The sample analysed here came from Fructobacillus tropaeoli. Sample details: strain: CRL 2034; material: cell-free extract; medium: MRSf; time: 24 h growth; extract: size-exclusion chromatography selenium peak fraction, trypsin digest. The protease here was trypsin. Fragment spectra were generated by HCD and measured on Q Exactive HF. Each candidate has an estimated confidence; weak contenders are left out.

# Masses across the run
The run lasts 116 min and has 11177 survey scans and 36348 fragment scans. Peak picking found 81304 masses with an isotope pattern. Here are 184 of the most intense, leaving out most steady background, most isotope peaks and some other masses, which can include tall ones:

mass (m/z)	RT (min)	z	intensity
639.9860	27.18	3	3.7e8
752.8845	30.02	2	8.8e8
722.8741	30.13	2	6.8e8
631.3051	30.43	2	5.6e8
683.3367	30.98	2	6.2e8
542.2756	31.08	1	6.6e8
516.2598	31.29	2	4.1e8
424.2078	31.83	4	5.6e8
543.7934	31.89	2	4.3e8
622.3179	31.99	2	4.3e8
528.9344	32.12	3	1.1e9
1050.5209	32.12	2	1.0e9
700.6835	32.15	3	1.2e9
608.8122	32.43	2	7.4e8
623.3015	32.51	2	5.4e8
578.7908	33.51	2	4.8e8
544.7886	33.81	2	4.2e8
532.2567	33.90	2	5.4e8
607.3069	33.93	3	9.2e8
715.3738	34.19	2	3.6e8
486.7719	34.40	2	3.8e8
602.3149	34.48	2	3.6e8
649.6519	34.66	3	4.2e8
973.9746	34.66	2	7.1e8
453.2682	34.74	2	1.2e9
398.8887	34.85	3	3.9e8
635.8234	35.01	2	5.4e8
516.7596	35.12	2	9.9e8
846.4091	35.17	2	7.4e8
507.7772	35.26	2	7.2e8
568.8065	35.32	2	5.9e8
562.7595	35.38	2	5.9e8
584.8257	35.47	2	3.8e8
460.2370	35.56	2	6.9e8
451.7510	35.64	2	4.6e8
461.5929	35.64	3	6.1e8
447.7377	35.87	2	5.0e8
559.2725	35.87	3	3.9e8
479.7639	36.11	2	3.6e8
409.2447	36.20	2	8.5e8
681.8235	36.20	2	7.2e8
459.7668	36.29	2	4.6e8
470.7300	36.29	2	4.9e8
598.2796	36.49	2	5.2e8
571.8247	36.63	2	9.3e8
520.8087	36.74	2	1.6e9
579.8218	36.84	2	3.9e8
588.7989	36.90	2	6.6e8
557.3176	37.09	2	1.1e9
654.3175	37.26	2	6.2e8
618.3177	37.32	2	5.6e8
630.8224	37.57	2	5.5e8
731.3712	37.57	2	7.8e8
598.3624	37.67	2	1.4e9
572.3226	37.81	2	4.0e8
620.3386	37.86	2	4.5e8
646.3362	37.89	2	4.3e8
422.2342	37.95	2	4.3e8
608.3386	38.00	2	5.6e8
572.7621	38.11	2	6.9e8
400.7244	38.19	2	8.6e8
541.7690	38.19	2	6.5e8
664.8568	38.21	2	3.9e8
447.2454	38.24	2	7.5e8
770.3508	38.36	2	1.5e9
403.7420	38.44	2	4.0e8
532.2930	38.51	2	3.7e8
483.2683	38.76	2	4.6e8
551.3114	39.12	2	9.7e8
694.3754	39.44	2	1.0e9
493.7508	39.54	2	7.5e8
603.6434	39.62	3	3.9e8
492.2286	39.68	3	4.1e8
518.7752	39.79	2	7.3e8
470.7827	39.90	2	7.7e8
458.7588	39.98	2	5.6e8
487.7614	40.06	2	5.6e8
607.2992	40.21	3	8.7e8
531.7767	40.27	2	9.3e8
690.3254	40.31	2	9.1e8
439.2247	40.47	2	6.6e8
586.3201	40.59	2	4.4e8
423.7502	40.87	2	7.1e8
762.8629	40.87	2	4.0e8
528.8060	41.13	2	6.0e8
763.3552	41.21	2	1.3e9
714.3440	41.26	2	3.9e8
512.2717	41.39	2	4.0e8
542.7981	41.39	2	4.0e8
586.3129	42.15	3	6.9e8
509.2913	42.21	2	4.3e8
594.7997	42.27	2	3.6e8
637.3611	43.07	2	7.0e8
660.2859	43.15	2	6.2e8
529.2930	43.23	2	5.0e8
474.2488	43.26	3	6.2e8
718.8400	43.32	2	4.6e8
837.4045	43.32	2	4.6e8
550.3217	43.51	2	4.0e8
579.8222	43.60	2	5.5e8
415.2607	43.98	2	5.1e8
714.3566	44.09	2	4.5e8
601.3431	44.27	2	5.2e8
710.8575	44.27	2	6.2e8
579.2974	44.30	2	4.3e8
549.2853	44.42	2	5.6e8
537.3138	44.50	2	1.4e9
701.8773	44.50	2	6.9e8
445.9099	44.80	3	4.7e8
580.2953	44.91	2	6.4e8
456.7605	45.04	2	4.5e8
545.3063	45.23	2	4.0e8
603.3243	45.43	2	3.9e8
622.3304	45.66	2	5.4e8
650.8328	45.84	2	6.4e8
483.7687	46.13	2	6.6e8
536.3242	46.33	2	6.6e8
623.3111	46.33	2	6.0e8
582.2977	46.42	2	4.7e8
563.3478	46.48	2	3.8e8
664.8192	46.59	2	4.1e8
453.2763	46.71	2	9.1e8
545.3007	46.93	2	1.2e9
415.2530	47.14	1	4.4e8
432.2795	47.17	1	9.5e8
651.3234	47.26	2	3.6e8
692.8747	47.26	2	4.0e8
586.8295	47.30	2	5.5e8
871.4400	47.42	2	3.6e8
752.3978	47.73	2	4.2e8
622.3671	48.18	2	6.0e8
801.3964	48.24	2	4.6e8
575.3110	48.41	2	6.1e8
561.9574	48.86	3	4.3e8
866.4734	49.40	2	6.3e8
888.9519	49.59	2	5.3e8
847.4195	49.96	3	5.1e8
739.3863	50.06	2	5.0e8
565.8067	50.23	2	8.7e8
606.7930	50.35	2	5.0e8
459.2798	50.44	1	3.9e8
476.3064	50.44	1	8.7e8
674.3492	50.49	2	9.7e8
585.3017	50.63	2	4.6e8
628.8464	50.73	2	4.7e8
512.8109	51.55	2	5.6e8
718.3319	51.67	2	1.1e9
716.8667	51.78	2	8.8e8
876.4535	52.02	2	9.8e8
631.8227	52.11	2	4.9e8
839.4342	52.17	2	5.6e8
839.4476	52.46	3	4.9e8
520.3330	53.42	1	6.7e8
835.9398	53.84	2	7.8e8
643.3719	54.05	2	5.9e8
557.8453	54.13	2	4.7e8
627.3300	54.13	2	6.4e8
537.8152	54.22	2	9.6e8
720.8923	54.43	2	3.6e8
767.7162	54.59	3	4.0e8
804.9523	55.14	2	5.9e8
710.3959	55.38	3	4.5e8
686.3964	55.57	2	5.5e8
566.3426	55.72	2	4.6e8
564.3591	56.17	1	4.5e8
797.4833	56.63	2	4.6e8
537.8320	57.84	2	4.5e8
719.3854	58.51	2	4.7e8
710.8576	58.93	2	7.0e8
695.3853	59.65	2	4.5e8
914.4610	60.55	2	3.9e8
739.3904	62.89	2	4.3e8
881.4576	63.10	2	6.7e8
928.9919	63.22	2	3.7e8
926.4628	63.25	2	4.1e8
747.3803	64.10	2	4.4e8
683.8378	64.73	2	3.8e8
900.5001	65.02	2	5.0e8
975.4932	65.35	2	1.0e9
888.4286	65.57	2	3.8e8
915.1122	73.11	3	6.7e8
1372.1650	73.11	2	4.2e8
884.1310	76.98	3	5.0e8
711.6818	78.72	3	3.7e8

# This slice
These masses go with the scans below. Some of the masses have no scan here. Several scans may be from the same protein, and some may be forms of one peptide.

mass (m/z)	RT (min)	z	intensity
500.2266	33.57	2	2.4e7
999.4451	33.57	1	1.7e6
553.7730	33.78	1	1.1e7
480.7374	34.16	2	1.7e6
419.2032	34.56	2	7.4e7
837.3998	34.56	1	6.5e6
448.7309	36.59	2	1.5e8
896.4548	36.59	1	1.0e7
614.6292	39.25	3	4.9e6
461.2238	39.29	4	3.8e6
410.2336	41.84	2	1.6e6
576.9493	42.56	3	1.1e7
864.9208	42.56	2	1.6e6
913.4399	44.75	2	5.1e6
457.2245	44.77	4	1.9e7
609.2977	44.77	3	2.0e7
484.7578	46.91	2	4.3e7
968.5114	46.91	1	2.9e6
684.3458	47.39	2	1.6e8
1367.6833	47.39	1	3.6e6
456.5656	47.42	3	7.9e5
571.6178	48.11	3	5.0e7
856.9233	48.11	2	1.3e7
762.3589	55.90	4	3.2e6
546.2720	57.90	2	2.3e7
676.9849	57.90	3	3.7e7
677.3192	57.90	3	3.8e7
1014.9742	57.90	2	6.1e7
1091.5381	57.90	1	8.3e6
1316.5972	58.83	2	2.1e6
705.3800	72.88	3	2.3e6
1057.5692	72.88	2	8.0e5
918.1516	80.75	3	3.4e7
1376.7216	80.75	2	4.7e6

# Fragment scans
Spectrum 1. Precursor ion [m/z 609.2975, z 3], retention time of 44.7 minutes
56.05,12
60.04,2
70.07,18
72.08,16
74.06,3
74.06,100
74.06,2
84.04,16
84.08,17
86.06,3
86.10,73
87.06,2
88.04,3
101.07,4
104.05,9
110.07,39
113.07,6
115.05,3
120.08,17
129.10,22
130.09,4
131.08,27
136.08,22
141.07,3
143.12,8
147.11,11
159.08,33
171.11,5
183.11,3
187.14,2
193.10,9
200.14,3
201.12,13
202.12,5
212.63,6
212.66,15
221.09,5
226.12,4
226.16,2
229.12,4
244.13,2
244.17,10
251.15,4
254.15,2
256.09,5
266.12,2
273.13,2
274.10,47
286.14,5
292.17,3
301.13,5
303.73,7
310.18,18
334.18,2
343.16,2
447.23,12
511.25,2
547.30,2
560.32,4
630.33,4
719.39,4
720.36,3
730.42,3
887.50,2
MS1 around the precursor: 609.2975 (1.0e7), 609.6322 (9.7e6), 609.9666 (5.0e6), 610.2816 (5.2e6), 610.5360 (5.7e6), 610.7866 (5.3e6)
Peak assignments:
74.06 → y1²⁺
86.10 → imm. L/I
274.10 → b3
110.07 → imm. H
159.08 → b2
131.08 → a2
136.08 → imm. Y
129.10 → y1-H2O
310.18 → y2
84.08 → imm. K-NH3
201.12 → internal DL-CO
447.23 → y3
147.11 → y1
104.05 → imm. M
193.10 → internal GY-CO
143.12 → internal LG-CO
256.09 → b3-H2O
286.14 → internal GDL
171.11 → internal LG
221.09 → internal GY
301.13 → internal HY
130.09 → y1-NH3
560.32 → y4
251.15 → internal LH
229.12 → internal DL
141.07 → b2-H2O
292.17 → y2-H2O
730.42 → y6
88.04 → imm. D
334.18 → internal LGY
343.16 → internal GDLG
273.13 → internal HY-CO
What it could be:
1) TGDLGYMDKDGLLHYK (99%)
Protein: D-alanine--D-alanyl carrier protein ligase (dltA, A0ABN9YRP7)

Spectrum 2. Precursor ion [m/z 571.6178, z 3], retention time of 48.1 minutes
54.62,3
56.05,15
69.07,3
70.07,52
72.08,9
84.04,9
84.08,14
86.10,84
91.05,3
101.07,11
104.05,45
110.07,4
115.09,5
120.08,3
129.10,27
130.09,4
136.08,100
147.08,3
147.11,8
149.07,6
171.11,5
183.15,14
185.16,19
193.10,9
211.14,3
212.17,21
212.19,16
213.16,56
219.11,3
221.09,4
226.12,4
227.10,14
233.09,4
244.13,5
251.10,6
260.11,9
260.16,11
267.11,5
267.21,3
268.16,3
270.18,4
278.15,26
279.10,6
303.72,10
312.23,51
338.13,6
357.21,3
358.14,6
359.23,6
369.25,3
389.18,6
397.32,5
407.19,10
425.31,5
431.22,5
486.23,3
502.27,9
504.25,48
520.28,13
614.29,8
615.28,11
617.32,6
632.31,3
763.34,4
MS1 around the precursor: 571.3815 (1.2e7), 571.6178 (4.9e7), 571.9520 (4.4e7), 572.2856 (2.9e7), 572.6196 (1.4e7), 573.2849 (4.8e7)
Peak assignments:
136.08 → imm. Y
86.10 → imm. L/I
70.07 → imm. P
504.25 → y4
104.05 → imm. M
129.10 → y1-H2O
278.15 → y2
84.08 → imm. K-NH3
227.10 → internal PE
183.15 → internal LP-CO
520.28 → b4
615.28 → y5-NH3
101.07 → imm. Q
407.19 → b3
193.10 → internal GY-CO
502.27 → b4-H2O
84.04 → imm. E-H2O
260.11 → internal MQ
614.29 → y5-H2O
147.11 → y1
617.32 → b5
389.18 → b3-H2O
358.14 → internal PEM
279.10 → b2
251.10 → a2
171.11 → internal IG
244.13 → internal DK
763.34 → y6
226.12 → internal QP
130.09 → y1-NH3
221.09 → internal GY
211.14 → internal LP
486.23 → y4-H2O
632.31 → y5
268.16 → internal PIG
What it could be:
1) YDKLPIGYMQPEMK (99%)
Protein: D-alanine--D-alanyl carrier protein ligase (dltA, A0ABN9YRP7)

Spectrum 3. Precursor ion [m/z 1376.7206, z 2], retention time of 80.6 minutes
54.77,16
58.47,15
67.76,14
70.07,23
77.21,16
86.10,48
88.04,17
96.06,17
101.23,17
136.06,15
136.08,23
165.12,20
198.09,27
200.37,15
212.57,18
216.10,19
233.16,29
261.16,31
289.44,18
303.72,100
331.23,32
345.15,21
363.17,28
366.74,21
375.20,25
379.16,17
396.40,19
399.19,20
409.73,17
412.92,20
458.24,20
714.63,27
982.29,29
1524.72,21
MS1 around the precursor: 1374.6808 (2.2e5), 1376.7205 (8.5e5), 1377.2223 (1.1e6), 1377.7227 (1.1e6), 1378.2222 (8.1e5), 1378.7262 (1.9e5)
Peak assignments:
86.10 → imm. L/I
331.23 → y3
261.16 → b2
233.16 → a2
363.17 → internal FNT
375.20 → b3
136.08 → imm. Y
70.07 → imm. P
345.15 → internal FNT-H2O
458.24 → b4-H2O
399.19 → internal PTEA
379.16 → internal NTY
What it could be:
1) IFNTYGPTEATVAVSAIEITDEVLAK (60%)
Protein: D-alanine--D-alanyl carrier protein ligase (dltA, A0ABN9YRP7), if the peptide is right

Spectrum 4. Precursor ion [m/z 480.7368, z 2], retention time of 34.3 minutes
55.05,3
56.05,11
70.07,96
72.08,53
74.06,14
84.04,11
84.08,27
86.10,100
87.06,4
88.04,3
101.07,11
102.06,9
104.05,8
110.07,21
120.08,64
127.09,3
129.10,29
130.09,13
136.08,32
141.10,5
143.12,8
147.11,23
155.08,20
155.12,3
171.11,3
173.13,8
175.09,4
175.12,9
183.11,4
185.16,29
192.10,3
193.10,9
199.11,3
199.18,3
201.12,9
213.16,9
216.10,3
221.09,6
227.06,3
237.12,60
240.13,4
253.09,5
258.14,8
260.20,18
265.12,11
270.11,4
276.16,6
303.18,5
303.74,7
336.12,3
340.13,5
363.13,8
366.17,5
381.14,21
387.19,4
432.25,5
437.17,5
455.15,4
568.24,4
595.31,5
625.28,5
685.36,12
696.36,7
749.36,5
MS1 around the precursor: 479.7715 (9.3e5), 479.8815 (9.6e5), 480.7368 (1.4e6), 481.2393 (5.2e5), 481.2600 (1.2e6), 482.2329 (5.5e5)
Peak assignments:
86.10 → imm. L/I
237.12 → a2
136.08 → imm. Y
129.10 → y1-H2O
84.08 → imm. K-NH3
147.11 → y1
260.20 → y2
74.06 → a1
130.09 → y1-NH3
265.12 → b2
696.36 → y6
595.31 → y5
432.25 → y4
437.17 → internal TYGD
568.24 → b5-H2O
336.12 → internal YGD
88.04 → imm. D
What it could be:
1) TYTYGDLK (80%)
Protein: D-alanine--D-alanyl carrier protein ligase (dltA, A0ABN9YRP7), if the peptide is right

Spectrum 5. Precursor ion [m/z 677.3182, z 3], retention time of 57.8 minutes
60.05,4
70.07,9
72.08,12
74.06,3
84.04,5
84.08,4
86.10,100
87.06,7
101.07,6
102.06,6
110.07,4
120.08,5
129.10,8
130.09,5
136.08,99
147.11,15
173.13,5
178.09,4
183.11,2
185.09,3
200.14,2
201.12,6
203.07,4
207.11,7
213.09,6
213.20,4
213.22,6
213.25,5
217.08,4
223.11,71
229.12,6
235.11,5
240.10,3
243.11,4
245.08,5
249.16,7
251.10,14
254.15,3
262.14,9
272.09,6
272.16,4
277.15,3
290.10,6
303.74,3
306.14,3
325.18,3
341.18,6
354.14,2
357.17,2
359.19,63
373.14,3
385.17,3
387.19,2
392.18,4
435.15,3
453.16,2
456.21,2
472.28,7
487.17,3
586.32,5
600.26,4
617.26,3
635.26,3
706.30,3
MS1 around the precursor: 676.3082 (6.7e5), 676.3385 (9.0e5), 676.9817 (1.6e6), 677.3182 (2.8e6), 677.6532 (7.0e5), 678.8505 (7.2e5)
Peak assignments:
86.10 → imm. L/I
136.08 → imm. Y
223.11 → a2
359.19 → y3
147.11 → y1
251.10 → b2
70.07 → imm. P
262.14 → y2
129.10 → y1-H2O
472.28 → y4
249.16 → internal YL-CO
207.11 → internal AY-CO
87.06 → imm. N
102.06 → imm. E
272.09 → internal SDS-H2O
213.09 → internal PD
201.12 → internal SL
101.07 → imm. Q
341.18 → y3-H2O
290.10 → internal SDS
229.12 → internal LD
84.04 → imm. E-H2O
235.11 → internal AY
130.09 → y1-NH3
586.32 → y5
245.08 → internal DE
173.13 → internal SL-CO
272.16 → internal SLA
243.11 → internal QN
84.08 → imm. K-NH3
60.05 → a1
203.07 → internal SD
217.08 → internal DE-CO
392.18 → internal YLD
706.30 → b7-H2O
325.18 → internal NLP
277.15 → internal YL
254.15 → internal SLA-H2O
373.14 → internal DEQ
487.17 → internal DEQN
435.15 → b4-H2O
306.14 → internal AAY
635.26 → b6-H2O
74.06 → y1²⁺
185.09 → internal PD-CO
183.11 → internal SL-H2O
453.16 → b4
387.19 → internal DSLA
What it could be:
1) SYSDSLAAYLDEQNLPDK picked at isotope +1 (90%)
Protein: D-alanine--D-alanyl carrier protein ligase (dltA, A0ABN9YRP7)

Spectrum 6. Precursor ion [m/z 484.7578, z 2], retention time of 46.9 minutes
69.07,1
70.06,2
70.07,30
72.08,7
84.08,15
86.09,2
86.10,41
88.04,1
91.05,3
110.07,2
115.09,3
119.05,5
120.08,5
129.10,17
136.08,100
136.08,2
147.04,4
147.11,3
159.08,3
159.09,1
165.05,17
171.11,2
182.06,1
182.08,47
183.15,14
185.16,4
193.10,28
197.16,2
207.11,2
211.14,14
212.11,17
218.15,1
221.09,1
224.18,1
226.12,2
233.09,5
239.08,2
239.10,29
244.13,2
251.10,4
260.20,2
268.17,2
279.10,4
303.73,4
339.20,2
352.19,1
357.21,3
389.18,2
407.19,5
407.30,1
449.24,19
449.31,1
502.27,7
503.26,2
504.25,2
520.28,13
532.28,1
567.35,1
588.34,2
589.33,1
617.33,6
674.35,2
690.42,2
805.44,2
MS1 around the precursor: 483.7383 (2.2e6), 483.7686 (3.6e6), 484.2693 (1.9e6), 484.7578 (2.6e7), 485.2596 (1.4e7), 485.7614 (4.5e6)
Against scan 2, this peptide measures about 744.33 Da lighter. The peaks in common include that scan's b2, b3, b4 and b5.
Peak assignments:
136.08 → imm. Y
182.08 → y1
86.10 → imm. L/I
70.07 → imm. P
239.10 → y2
449.24 → y4
84.08 → imm. K-NH3
211.14 → internal LP
183.15 → internal LP-CO
520.28 → b4
502.27 → b4-H2O
617.33 → b5
407.19 → b3
251.10 → a2
279.10 → b2
357.21 → internal DKL
389.18 → b3-H2O
268.17 → internal PIG
244.13 → internal DK
171.11 → internal IG
805.44 → y7
690.42 → y6
221.09 → y2-H2O
589.33 → a5
88.04 → imm. D
352.19 → y3
What it could be:
1) YDKLPIGY (99%)
Protein: D-alanine--D-alanyl carrier protein ligase (dltA, A0ABN9YRP7)

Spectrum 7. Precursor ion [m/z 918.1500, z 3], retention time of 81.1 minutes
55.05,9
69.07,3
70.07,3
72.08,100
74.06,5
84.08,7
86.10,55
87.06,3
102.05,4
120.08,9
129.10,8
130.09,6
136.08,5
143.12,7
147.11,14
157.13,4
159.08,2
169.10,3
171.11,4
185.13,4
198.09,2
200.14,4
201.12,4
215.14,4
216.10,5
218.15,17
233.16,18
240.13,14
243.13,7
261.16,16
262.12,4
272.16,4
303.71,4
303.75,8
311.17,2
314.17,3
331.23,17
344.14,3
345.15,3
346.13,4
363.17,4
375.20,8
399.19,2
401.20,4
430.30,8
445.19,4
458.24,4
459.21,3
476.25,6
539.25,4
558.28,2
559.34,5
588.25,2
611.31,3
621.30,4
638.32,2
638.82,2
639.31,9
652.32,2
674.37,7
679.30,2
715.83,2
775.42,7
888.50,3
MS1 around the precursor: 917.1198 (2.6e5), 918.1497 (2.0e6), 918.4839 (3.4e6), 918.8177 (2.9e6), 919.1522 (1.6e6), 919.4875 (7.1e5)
Peak assignments:
72.08 → imm. V
86.10 → imm. L/I
233.16 → a2
218.15 → y2
331.23 → y3
261.16 → b2
147.11 → y1
639.31 → b5
120.08 → imm. F
375.20 → b3
430.30 → y4
129.10 → y1-H2O
243.13 → internal IE
674.37 → y6
775.42 → y7
143.12 → internal VA-CO
84.08 → imm. K-NH3
476.25 → b4
130.09 → y1-NH3
74.06 → y1²⁺
136.08 → imm. Y
216.10 → internal NT
559.34 → y5
445.19 → internal TDEV
215.14 → internal IT
171.11 → internal VA
621.30 → b5-H2O
200.14 → y2-H2O
157.13 → internal AI-CO
346.13 → internal TDE
262.12 → internal FN
458.24 → b4-H2O
401.20 → internal EATV
363.17 → internal FNT
102.05 → imm. E
272.16 → internal ATV
185.13 → internal AI
201.12 → y2-NH3
70.07 → imm. P
345.15 → internal FNT-H2O
344.14 → internal DEV
888.50 → y8
87.06 → imm. N
459.21 → internal EITD
314.17 → internal AIE
159.08 → internal SA
399.19 → internal PTEA
198.09 → internal NT-H2O
679.30 → b6-NH3
What it could be:
1) IFNTYGPTEATVAVSAIEITDEVLAK (90%)
Protein: D-alanine--D-alanyl carrier protein ligase (dltA, A0ABN9YRP7)

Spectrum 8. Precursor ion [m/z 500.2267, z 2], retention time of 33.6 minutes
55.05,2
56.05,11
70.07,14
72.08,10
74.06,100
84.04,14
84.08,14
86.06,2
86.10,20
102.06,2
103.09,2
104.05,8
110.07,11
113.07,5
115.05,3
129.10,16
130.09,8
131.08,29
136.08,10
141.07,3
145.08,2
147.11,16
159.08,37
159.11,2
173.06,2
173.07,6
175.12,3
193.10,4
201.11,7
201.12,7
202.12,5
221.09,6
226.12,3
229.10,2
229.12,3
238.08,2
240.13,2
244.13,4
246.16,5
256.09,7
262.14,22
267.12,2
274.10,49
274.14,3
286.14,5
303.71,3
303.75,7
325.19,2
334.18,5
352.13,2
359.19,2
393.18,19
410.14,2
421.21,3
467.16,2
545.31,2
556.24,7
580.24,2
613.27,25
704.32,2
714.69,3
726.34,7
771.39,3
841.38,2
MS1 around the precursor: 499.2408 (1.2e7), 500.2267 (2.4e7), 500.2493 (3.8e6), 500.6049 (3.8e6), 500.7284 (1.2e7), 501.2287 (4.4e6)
Against scan 1, the neutral mass is about 826.43 Da lighter. The peaks in common include that scan's b2, b3 and y1.
Peak assignments:
74.06 → a1
274.10 → b3
159.08 → b2
131.08 → a2
613.27 → y5
262.14 → y2
86.10 → imm. L/I
393.18 → y3
147.11 → y1
129.10 → y1-H2O
84.08 → imm. K-NH3
136.08 → imm. Y
130.09 → y1-NH3
104.05 → imm. M
556.24 → y4
256.09 → b3-H2O
221.09 → internal GY
286.14 → internal GDL
334.18 → internal LGY
244.13 → y2-H2O
193.10 → internal GY-CO
141.07 → b2-H2O
467.16 → internal GYMD
841.38 → y7
410.14 → internal YMD
352.13 → internal GYM
What it could be:
1) TGDLGYMDK (99%)
Protein: D-alanine--D-alanyl carrier protein ligase (dltA, A0ABN9YRP7)

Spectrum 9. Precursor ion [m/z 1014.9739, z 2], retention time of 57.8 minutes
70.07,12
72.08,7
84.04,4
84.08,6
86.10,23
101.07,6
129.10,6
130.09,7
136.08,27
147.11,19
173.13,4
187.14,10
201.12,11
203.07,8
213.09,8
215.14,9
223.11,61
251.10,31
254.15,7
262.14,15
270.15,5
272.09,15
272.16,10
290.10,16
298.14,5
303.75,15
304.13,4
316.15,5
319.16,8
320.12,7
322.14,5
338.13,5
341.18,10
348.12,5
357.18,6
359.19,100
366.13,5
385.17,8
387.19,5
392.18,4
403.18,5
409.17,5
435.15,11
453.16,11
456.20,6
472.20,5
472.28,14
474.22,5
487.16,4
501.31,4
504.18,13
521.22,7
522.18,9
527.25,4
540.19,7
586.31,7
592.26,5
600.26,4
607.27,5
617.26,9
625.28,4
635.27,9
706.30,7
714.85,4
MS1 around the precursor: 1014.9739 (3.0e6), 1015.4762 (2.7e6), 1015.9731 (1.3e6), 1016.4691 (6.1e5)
Peak assignments:
359.19 → y3
223.11 → a2
251.10 → b2
136.08 → imm. Y
86.10 → imm. L/I
147.11 → y1
290.10 → internal SDS
262.14 → y2
272.09 → internal SDS-H2O
472.28 → y4
70.07 → imm. P
201.12 → internal SL
435.15 → b4-H2O
453.16 → b4
341.18 → y3-H2O
272.16 → internal SLA
522.18 → b5-H2O
635.27 → b6-H2O
213.09 → internal PD
203.07 → internal SD
320.12 → b3-H2O
706.30 → b7-H2O
540.19 → b5
254.15 → internal SLA-H2O
521.22 → internal YLDE
586.31 → y5
130.09 → y1-NH3
84.08 → imm. K-NH3
101.07 → imm. Q
129.10 → y1-H2O
298.14 → internal DSL-H2O
348.12 → internal YSD-H2O
366.13 → internal YSD
338.13 → b3
316.15 → internal DSL
387.19 → internal DSLA
403.18 → internal SDSL
392.18 → internal YLD
84.04 → imm. E-H2O
173.13 → internal SL-CO
What it could be:
1) SYSDSLAAYLDEQNLPDK (99%)
Protein: D-alanine--D-alanyl carrier protein ligase (dltA, A0ABN9YRP7)

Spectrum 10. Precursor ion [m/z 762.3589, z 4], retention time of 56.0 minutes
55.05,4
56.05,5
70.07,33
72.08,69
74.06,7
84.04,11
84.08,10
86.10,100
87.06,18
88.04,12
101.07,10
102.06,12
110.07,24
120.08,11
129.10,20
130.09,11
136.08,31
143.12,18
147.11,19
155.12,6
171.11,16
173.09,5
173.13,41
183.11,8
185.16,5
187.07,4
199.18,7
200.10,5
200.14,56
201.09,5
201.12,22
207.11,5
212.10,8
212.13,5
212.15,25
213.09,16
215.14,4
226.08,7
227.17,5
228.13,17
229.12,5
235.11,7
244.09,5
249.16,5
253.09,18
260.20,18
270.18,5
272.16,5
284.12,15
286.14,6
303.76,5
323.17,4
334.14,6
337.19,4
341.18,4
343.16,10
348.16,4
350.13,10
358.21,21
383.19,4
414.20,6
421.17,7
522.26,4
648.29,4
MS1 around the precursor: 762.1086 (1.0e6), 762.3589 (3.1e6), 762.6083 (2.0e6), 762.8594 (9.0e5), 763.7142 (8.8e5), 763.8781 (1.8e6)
Peak assignments:
86.10 → imm. L/I
72.08 → imm. V
200.14 → a2
70.07 → imm. P
136.08 → imm. Y
110.07 → imm. H
201.12 → internal ID-CO
129.10 → y1-H2O
147.11 → y1
260.20 → y2
143.12 → internal AV-CO
87.06 → a1
228.13 → b2
213.09 → internal PD
171.11 → internal AV
284.12 → internal PDA
102.06 → imm. E
88.04 → imm. D
84.04 → imm. E-H2O
130.09 → y1-NH3
350.13 → internal DAY
84.08 → imm. K-NH3
343.16 → b3
212.10 → internal NP
74.06 → y1²⁺
421.17 → internal DAYA
226.08 → internal EN-H2O
235.11 → internal AY
286.14 → internal DAV
414.20 → b4
229.12 → internal ID
207.11 → internal AY-CO
244.09 → internal EN
187.07 → internal DA
648.29 → b6
383.19 → internal PDAV
What it could be:
1) NIDAYAVENPDAVAYDGLGHTYTYGDLK picked at isotope +1 (30%)
Protein: D-alanine--D-alanyl carrier protein ligase (dltA, A0ABN9YRP7), if the peptide is right

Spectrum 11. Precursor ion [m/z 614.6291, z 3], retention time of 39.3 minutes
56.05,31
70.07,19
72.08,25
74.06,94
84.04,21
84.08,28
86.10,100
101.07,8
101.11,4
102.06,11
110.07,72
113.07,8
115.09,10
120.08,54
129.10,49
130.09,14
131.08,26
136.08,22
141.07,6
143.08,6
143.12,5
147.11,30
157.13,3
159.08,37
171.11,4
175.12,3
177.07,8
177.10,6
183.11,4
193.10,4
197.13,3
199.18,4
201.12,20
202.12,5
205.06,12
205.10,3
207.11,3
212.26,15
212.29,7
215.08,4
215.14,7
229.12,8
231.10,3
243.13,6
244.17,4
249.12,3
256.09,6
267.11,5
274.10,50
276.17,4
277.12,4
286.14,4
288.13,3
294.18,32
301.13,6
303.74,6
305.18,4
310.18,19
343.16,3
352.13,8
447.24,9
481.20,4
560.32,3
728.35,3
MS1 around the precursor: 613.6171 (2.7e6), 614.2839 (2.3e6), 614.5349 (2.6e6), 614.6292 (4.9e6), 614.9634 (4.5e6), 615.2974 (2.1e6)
Against scan 1, this peptide measures about 15.99 Da heavier. Recurring here: that scan's b2, b3, y1, y1²⁺, y2, y3 and y4.
Peak assignments:
86.10 → imm. L/I
74.06 → y1²⁺
110.07 → imm. H
274.10 → b3
129.10 → y1-H2O
159.08 → b2
147.11 → y1
84.08 → imm. K-NH3
131.08 → a2
136.08 → imm. Y
201.12 → internal DL-CO
310.18 → y2
130.09 → y1-NH3
447.24 → y3
229.12 → internal DL
141.07 → b2-H2O
256.09 → b3-H2O
301.13 → internal HY
143.12 → internal LG-CO
286.14 → internal GDL
171.11 → internal LG
101.11 → imm. K
560.32 → y4
728.35 → y12²⁺
343.16 → internal GDLG
What it could be:
1) TGDLGYM(+15.99)DKDGLLHYK (90%)
Protein: D-alanine--D-alanyl carrier protein ligase (dltA, A0ABN9YRP7)

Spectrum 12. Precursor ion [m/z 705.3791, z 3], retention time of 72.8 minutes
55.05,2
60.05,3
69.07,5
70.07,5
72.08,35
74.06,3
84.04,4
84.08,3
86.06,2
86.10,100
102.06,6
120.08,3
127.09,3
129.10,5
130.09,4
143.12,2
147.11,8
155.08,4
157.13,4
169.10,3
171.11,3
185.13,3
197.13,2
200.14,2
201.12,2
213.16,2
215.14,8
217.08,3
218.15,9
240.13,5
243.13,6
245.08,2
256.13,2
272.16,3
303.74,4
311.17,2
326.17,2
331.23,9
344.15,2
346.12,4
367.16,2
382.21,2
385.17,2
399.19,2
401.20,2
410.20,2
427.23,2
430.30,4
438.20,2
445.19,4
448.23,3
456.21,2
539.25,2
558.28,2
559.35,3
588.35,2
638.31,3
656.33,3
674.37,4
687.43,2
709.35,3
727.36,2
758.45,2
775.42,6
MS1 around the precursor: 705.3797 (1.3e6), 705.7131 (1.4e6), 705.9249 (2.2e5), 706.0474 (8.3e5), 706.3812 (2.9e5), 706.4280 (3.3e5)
Against scan 7, the neutral mass is about 638.31 Da lighter. The peaks in common include scan 7's y1, y1²⁺, y2, y3, y4, y5, y6 and y7.
Peak assignments:
86.10 → imm. L/I
72.08 → imm. V
218.15 → y2
331.23 → y3
215.14 → internal IT
147.11 → y1
243.13 → internal IE
775.42 → y7
102.06 → imm. E
70.07 → imm. P
129.10 → y1-H2O
674.37 → y6
157.13 → internal AI-CO
430.30 → y4
445.19 → internal TDEV
84.04 → imm. E-H2O
130.09 → y1-NH3
155.08 → b2
346.12 → internal TDE
185.13 → internal AI
127.09 → a2
559.35 → y5
60.05 → imm. S
272.16 → internal ATV
638.31 → b7-H2O
709.35 → b8-H2O
84.08 → imm. K-NH3
74.06 → y1²⁺
217.08 → internal TD
171.11 → internal VA
656.33 → b7
197.13 → internal IT-H2O
344.15 → internal DEV
456.21 → b5
727.36 → b8
256.13 → b3
201.12 → y2-NH3
143.12 → internal VA-CO
438.20 → b5-H2O
385.17 → b4
245.08 → internal DE
399.19 → internal PTEA
401.20 → internal EATV
200.14 → y2-H2O
539.25 → b6-H2O
213.16 → internal VL
367.16 → b4-H2O
What it could be:
1) GPTEATVAVSAIEITDEVLAK (99%)
Protein: D-alanine--D-alanyl carrier protein ligase (dltA, A0ABN9YRP7)

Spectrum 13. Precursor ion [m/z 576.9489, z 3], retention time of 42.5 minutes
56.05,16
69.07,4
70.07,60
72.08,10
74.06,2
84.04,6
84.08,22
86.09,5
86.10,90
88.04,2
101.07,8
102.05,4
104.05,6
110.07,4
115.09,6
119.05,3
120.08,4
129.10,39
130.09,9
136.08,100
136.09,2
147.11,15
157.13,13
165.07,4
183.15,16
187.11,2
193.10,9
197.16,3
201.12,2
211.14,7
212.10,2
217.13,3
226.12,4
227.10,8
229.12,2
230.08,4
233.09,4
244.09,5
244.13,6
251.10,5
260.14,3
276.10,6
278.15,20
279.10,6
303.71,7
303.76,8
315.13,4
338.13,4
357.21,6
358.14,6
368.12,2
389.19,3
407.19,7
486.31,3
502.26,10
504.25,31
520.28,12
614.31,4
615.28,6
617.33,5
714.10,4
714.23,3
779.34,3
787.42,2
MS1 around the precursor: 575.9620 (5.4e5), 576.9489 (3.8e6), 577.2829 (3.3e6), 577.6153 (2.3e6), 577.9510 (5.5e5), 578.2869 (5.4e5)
Compared with scan 2, the neutral mass is about 15.99 Da heavier. Shared peaks include that scan's b2, b3, b4, b5, y1, y2 and y4. Shifted by that mass: scan 2's y6 to 779.34.
Peak assignments:
136.08 → imm. Y
86.10 → imm. L/I
70.07 → imm. P
129.10 → y1-H2O
504.25 → y4
84.08 → imm. K-NH3
278.15 → y2
183.15 → internal LP-CO
147.11 → y1
520.28 → b4
502.26 → b4-H2O
130.09 → y1-NH3
227.10 → internal PE
101.07 → imm. Q
211.14 → internal LP
407.19 → b3
84.04 → imm. E-H2O
244.13 → internal DK
615.28 → y5-NH3
357.21 → internal DKL
279.10 → b2
104.05 → imm. M
276.10 → internal M(+15.99)Q
358.14 → internal PEM
617.33 → b5
251.10 → a2
614.31 → y5-H2O
102.05 → imm. E
226.12 → internal QP
389.19 → b3-H2O
779.34 → y6
260.14 → y2-H2O
74.06 → y1²⁺
88.04 → imm. D
What it could be:
1) YDKLPIGYM(+15.99)QPEMK (99%)
Protein: D-alanine--D-alanyl carrier protein ligase (dltA, A0ABN9YRP7)

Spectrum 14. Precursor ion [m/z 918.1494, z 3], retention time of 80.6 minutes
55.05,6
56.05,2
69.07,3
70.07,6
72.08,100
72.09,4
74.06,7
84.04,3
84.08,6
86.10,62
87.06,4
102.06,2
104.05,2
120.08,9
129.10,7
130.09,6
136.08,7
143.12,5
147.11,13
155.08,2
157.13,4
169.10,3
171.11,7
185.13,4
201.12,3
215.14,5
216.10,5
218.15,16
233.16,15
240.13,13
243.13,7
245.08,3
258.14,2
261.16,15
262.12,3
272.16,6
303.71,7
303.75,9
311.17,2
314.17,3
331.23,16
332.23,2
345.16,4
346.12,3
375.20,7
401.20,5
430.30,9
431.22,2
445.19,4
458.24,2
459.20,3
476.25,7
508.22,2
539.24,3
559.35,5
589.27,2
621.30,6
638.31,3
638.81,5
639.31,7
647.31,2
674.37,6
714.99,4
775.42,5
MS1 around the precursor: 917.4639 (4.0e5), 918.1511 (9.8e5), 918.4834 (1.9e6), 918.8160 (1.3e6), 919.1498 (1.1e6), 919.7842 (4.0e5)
The same precursor as scan 7 and at about the same time. The peaks in common include scan 7's y1, y1²⁺, y2, y3, y4, y5, y6 and y7.
Peak assignments:
72.08 → imm. V
86.10 → imm. L/I
218.15 → y2
331.23 → y3
233.16 → a2
261.16 → b2
147.11 → y1
240.13 → internal AVS-H2O
120.08 → imm. F
430.30 → y4
375.20 → b3
74.06 → y1²⁺
171.11 → internal VA
243.13 → internal IE
639.31 → b5
129.10 → y1-H2O
476.25 → b4
136.08 → imm. Y
130.09 → y1-NH3
84.08 → imm. K-NH3
621.30 → b5-H2O
70.07 → imm. P
272.16 → internal ATV
674.37 → y6
775.42 → y7
559.35 → y5
401.20 → internal EATV
143.12 → internal VA-CO
215.14 → internal IT
216.10 → internal NT
157.13 → internal AI-CO
445.19 → internal TDEV
185.13 → internal AI
87.06 → imm. N
314.17 → internal AIE
201.12 → y2-NH3
262.12 → internal FN
84.04 → imm. E-H2O
245.08 → internal DE
102.06 → imm. E
258.14 → internal AVS
458.24 → b4-H2O
155.08 → internal GP
What it could be:
1) IFNTYGPTEATVAVSAIEITDEVLAK (90%)
Protein: D-alanine--D-alanyl carrier protein ligase (dltA, A0ABN9YRP7)

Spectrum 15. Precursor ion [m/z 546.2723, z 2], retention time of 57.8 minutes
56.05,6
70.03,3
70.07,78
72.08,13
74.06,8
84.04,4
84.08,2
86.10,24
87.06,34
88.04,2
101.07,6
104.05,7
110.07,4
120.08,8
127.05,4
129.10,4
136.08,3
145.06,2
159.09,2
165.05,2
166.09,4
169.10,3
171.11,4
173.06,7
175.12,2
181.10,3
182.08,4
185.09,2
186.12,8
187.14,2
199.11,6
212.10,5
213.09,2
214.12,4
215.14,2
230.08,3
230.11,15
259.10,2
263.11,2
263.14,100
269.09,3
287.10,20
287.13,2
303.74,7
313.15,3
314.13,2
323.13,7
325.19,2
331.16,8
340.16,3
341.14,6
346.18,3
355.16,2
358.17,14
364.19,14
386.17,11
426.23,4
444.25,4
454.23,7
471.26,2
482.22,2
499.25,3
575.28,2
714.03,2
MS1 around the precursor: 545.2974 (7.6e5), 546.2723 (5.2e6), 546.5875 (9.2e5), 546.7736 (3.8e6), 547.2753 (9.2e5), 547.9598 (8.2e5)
Peak assignments:
263.14 → y2
70.07 → imm. P
87.06 → imm. N
86.10 → imm. L/I
287.10 → b3
230.11 → internal TQ
358.17 → a4
364.19 → y3
72.08 → imm. V
386.17 → b4
120.08 → imm. F
331.16 → internal TQT
186.12 → internal NV-CO
74.06 → imm. T
173.06 → b2
101.07 → imm. Q
199.11 → internal TP
212.10 → internal TQ-H2O
171.11 → internal TP-CO
166.09 → y1
214.12 → internal NV
84.04 → imm. Q-NH3
444.25 → internal LTQT
269.09 → b3-H2O
313.15 → internal TQT-H2O
181.10 → internal TP-H2O
230.08 → internal DN
346.18 → y3-H2O
499.25 → b5
259.10 → a3
471.26 → a5
187.14 → internal LT-CO
215.14 → internal LT
482.22 → b5-NH3
88.04 → imm. D
145.06 → a2
575.28 → y5-H2O
What it could be:
1) GDNVLTQTPF (99%)
Protein: D-alanine--D-alanyl carrier protein ligase (dltA, A0ABN9YRP7)

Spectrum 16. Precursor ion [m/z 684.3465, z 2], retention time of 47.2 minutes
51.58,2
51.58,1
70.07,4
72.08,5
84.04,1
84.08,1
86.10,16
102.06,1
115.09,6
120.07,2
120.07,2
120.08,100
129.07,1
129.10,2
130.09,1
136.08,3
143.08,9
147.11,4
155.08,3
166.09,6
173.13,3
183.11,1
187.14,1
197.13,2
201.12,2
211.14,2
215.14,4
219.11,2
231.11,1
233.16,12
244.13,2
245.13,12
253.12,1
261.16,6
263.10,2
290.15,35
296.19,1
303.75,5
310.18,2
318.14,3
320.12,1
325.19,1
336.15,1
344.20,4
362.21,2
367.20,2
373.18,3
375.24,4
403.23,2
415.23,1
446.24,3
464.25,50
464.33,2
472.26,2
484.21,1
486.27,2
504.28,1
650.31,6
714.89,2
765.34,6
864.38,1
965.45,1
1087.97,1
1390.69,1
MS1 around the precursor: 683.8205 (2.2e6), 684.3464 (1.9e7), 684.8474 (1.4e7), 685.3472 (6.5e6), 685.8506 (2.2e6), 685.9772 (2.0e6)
Peak assignments:
120.08 → imm. F
464.25 → y4
290.15 → b3
86.10 → imm. L/I
233.16 → internal FL-CO
143.08 → b2
650.31 → y6
261.16 → internal FL
765.34 → y7
115.09 → a2
72.08 → imm. V
70.07 → imm. P
344.20 → internal FLT-H2O
147.11 → y1
375.24 → a4
215.14 → internal LT
318.14 → internal PGY
446.24 → y4-H2O
136.08 → imm. Y
155.08 → internal PG
173.13 → internal TV-CO
219.11 → internal AF
403.23 → b4
486.27 → b5-H2O
310.18 → y2
367.20 → y3
362.21 → internal FLT
129.10 → y1-H2O
201.12 → internal TV
197.13 → internal LT-H2O
183.11 → internal TV-H2O
504.28 → b5
187.14 → internal LT-CO
965.45 → y9
84.08 → imm. K-NH3
130.09 → y1-NH3
What it could be:
1) AAFLTVDGQ(+0.98)PGYK (98%)
Protein: D-alanine--D-alanyl carrier protein ligase (dltA, A0ABN9YRP7)

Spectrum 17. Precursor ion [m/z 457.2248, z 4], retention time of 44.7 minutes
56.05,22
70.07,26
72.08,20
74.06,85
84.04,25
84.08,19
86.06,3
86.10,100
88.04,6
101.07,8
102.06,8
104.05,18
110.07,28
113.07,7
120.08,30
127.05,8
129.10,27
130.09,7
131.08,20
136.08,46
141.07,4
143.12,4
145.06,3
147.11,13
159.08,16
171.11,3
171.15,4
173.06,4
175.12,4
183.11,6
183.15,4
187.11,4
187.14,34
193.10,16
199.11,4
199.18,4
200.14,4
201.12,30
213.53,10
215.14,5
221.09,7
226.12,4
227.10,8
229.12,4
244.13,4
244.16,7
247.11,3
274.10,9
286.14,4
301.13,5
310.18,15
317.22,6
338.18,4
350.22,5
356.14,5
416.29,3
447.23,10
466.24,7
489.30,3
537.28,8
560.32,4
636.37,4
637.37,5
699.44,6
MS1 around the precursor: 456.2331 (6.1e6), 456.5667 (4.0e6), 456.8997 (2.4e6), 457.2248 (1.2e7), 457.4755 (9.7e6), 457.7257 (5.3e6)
Same neutral mass as scan 1, at another charge and at about the same time. The peaks in common include that scan's b2, b3, y1, y1²⁺, y2, y3 and y4.
Peak assignments:
86.10 → imm. L/I
74.06 → y1²⁺
136.08 → imm. Y
201.12 → internal DL-CO
110.07 → imm. H
129.10 → y1-H2O
131.08 → a2
84.08 → imm. K-NH3
104.05 → imm. M
193.10 → internal GY-CO
159.08 → b2
310.18 → y2
147.11 → y1
447.23 → y3
274.10 → b3
221.09 → internal GY
130.09 → y1-NH3
88.04 → imm. D
301.13 → internal HY
229.12 → internal DL
141.07 → b2-H2O
173.06 → internal GD
560.32 → y4
286.14 → internal GDL
143.12 → internal LG-CO
244.13 → internal DK
145.06 → internal GD-CO
171.11 → internal LG
What it could be:
1) TGDLGYMDKDGLLHYK (90%)
Protein: D-alanine--D-alanyl carrier protein ligase (dltA, A0ABN9YRP7)

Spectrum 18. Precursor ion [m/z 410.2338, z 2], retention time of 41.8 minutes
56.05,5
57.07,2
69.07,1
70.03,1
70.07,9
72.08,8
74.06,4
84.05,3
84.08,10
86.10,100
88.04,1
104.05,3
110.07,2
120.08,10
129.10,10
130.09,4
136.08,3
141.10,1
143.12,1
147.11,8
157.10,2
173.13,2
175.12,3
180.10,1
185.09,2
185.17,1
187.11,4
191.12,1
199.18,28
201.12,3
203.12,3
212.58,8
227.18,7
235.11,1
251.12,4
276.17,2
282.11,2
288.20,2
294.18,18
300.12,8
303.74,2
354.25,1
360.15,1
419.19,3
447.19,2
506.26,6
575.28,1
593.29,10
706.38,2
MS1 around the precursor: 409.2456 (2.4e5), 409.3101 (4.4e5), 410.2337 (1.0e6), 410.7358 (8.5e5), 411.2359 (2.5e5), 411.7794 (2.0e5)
Peak assignments:
86.10 → imm. L/I
199.18 → a2
294.18 → y2
593.29 → y5
129.10 → y1-H2O
120.08 → imm. F
84.08 → imm. K-NH3
70.07 → imm. P
147.11 → y1
300.12 → internal SPD
227.18 → b2
506.26 → y4
130.09 → y1-NH3
201.12 → internal LS
173.13 → internal LS-CO
282.11 → internal SPD-H2O
157.10 → internal SP-CO
185.09 → internal SP
276.17 → y2-H2O
706.38 → y6
575.28 → y5-H2O
88.04 → imm. D
360.15 → internal PDF
What it could be:
1) LLSPDFK (98%)
Protein: D-alanine--D-alanyl carrier protein ligase (dltA, A0ABN9YRP7)

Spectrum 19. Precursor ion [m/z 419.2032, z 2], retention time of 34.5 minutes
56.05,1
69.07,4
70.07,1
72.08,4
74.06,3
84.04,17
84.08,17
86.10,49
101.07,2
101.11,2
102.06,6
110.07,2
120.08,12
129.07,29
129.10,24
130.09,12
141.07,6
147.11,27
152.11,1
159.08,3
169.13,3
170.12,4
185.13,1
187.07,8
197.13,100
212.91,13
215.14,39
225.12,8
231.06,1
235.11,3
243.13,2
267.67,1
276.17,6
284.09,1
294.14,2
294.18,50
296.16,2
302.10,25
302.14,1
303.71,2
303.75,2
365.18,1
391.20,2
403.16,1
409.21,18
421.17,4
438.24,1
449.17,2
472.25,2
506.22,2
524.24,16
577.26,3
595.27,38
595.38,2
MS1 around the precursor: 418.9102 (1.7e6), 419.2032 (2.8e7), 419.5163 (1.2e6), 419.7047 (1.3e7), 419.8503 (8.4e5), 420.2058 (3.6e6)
Peak assignments:
294.18 → y2
86.10 → imm. L/I
215.14 → a2
595.27 → y5
147.11 → y1
302.10 → internal ADD
129.10 → y1-H2O
409.21 → y3
84.08 → imm. K-NH3
84.04 → imm. E-H2O
524.24 → y4
120.08 → imm. F
130.09 → y1-NH3
225.12 → b2-H2O
187.07 → internal AD
102.06 → a1
276.17 → y2-H2O
159.08 → internal AD-CO
577.26 → y5-H2O
506.22 → y4-H2O
243.13 → b2
296.16 → b3-H2O
449.17 → internal ADDF
391.20 → y3-H2O
101.11 → imm. K
231.06 → internal DD
185.13 → internal IA
What it could be:
1) EIADDFK (99%)
Protein: D-alanine--D-alanyl carrier protein ligase (dltA, A0ABN9YRP7)

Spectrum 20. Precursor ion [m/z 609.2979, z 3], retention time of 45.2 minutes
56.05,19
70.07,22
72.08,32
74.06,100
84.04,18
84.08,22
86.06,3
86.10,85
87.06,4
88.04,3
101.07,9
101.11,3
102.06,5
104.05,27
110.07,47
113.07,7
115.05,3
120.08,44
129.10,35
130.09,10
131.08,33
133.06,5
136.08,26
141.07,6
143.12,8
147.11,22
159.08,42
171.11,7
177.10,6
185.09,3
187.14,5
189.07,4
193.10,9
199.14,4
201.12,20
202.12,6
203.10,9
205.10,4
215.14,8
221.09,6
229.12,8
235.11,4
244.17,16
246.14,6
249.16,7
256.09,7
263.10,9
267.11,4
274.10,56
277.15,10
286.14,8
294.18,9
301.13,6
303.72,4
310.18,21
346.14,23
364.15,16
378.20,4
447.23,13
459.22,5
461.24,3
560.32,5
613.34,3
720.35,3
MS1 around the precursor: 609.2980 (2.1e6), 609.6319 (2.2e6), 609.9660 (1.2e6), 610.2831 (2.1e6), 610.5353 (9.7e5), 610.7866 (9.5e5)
Same precursor as scan 1 and at about the same time. Shared peaks include that scan's b2, b3, y1, y1²⁺, y2, y3 and y4.
Peak assignments:
74.06 → y1²⁺
86.10 → imm. L/I
274.10 → b3
110.07 → imm. H
159.08 → b2
129.10 → y1-H2O
131.08 → a2
104.05 → imm. M
136.08 → imm. Y
147.11 → y1
84.08 → imm. K-NH3
310.18 → y2
201.12 → internal DL-CO
447.23 → y3
130.09 → y1-NH3
193.10 → internal GY-CO
286.14 → internal GDL
229.12 → internal DL
143.12 → internal LG-CO
256.09 → b3-H2O
171.11 → internal LG
221.09 → internal GY
301.13 → internal HY
141.07 → b2-H2O
560.32 → y4
88.04 → imm. D
720.35 → y12²⁺
101.11 → imm. K
What it could be:
1) TGDLGYMDKDGLLHYK (90%)
Protein: D-alanine--D-alanyl carrier protein ligase (dltA, A0ABN9YRP7)

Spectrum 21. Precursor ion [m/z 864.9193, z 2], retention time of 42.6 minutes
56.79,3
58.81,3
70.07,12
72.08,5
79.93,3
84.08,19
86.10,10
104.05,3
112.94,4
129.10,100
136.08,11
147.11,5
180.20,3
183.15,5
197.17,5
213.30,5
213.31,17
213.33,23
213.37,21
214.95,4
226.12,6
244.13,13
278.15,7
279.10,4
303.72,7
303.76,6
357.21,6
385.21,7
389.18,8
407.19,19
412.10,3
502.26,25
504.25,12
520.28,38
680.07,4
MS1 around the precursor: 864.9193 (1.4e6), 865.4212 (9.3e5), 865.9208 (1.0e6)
The same neutral mass as scan 13, in a different charge state and at about the same time. The peaks in common include that scan's b2, b3, b4, y1, y2 and y4.
Peak assignments:
129.10 → y1-H2O
520.28 → b4
502.26 → b4-H2O
84.08 → imm. K-NH3
407.19 → b3
70.07 → imm. P
504.25 → y4
136.08 → imm. Y
86.10 → imm. L/I
389.18 → b3-H2O
278.15 → y2
357.21 → internal DKL
147.11 → y1
279.10 → b2
104.05 → imm. M
What it could be:
1) YDKLPIGYM(+15.99)QPEMK (85%)
Protein: D-alanine--D-alanyl carrier protein ligase (dltA, A0ABN9YRP7)

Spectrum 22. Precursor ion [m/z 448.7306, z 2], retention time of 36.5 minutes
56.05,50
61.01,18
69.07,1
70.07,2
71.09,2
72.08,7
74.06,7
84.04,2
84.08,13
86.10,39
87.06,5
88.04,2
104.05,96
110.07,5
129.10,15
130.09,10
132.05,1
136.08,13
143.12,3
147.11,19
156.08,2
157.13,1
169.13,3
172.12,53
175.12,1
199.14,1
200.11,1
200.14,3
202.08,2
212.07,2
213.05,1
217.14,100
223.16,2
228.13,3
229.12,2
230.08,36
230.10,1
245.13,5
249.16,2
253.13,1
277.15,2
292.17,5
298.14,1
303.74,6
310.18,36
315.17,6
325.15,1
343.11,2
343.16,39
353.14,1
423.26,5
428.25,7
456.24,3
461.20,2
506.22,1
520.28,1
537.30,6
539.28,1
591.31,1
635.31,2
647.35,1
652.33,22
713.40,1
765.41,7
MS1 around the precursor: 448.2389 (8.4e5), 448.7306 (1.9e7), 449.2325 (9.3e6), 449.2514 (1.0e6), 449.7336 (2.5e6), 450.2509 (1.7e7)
Peak assignments:
217.14 → a2
104.05 → imm. M
86.10 → imm. L/I
343.16 → internal IDN
230.08 → internal DN
310.18 → y2
652.33 → y5
147.11 → y1
129.10 → y1-H2O
136.08 → imm. Y
84.08 → imm. K-NH3
130.09 → y1-NH3
765.41 → y6
537.30 → y4
245.13 → b2
292.17 → y2-H2O
87.06 → imm. N
423.26 → y3
456.24 → internal IDNI
228.13 → internal NI
200.14 → internal NI-CO
229.12 → internal ID
202.08 → internal DN-CO
88.04 → imm. D
249.16 → internal IY-CO
277.15 → internal IY
520.28 → y4-NH3
506.22 → internal DNIY
What it could be:
1) MIDNIYK (99%)
Protein: D-alanine--D-alanyl carrier protein ligase (dltA, A0ABN9YRP7)

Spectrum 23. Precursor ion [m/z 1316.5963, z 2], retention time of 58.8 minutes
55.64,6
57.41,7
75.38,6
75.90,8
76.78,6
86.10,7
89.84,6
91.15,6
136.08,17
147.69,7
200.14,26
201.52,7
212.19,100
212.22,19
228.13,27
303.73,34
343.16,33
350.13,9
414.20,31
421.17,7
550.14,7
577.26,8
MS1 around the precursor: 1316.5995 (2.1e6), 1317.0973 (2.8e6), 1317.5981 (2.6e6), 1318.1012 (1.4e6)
Peak assignments:
343.16 → b3
414.20 → b4
228.13 → b2
200.14 → a2
136.08 → imm. Y
577.26 → b5
86.10 → imm. L/I
421.17 → internal DAYA
What it could be:
1) NIDAYAVENPDAVAYDGLGHTYTY (60%)
Protein: D-alanine--D-alanyl carrier protein ligase (dltA, A0ABN9YRP7), if the peptide is right

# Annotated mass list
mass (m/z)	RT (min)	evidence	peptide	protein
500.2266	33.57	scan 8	TGDLGYMDK	dltA
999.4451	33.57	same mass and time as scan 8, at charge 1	TGDLGYMDK	dltA
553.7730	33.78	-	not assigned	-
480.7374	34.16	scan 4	TYTYGDLK (uncertain)	dltA, if the peptide is right
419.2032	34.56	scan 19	EIADDFK	dltA
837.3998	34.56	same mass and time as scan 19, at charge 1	EIADDFK	dltA
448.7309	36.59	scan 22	MIDNIYK	dltA
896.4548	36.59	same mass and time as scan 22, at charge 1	MIDNIYK	dltA
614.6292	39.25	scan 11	TGDLGYM(+15.99)DKDGLLHYK	dltA
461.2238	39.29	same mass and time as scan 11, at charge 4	TGDLGYM(+15.99)DKDGLLHYK	dltA
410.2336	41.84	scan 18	LLSPDFK	dltA
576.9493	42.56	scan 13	YDKLPIGYM(+15.99)QPEMK	dltA
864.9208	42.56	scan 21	YDKLPIGYM(+15.99)QPEMK	dltA
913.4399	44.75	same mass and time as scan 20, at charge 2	TGDLGYMDKDGLLHYK	dltA
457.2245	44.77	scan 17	TGDLGYMDKDGLLHYK	dltA
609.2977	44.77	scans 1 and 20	TGDLGYMDKDGLLHYK	dltA
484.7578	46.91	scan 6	YDKLPIGY	dltA
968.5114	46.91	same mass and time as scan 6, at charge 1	YDKLPIGY	dltA
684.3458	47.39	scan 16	AAFLTVDGQ(+0.98)PGYK	dltA
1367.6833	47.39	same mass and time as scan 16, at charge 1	AAFLTVDGQ(+0.98)PGYK	dltA
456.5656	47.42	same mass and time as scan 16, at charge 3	AAFLTVDGQ(+0.98)PGYK	dltA
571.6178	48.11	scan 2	YDKLPIGYMQPEMK	dltA
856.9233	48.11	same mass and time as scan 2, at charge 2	YDKLPIGYMQPEMK	dltA
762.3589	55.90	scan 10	NIDAYAVENPDAVAYDGLGHTYTYGDLK picked at isotope +1 (only a guess)	dltA, if the peptide is right
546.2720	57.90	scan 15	GDNVLTQTPF	dltA
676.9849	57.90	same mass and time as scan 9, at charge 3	SYSDSLAAYLDEQNLPDK	dltA
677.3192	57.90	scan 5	SYSDSLAAYLDEQNLPDK picked at isotope +1	dltA
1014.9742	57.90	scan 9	SYSDSLAAYLDEQNLPDK	dltA
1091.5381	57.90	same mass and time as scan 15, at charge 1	GDNVLTQTPF	dltA
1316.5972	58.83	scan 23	NIDAYAVENPDAVAYDGLGHTYTY (uncertain)	dltA, if the peptide is right
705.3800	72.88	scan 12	GPTEATVAVSAIEITDEVLAK	dltA
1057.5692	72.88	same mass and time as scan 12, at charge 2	GPTEATVAVSAIEITDEVLAK	dltA
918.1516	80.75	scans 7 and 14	IFNTYGPTEATVAVSAIEITDEVLAK	dltA
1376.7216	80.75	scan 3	IFNTYGPTEATVAVSAIEITDEVLAK (uncertain)	dltA, if the peptide is right

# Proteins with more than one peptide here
- Scans 1, 2, 5, 6, 7, 8, 9, 11, 12, 13, 14, 15, 16, 17, 18, 19, 20, 21 and 22: 12 peptides of D-alanine--D-alanyl carrier protein ligase (dltA, A0ABN9YRP7). These scans cover residues 1-7, 36-53, 186-195, 220-226, 251-257, 291-330 and 369-397 of its 509 residues. Scans 3, 4, 10 and 23 may belong here too.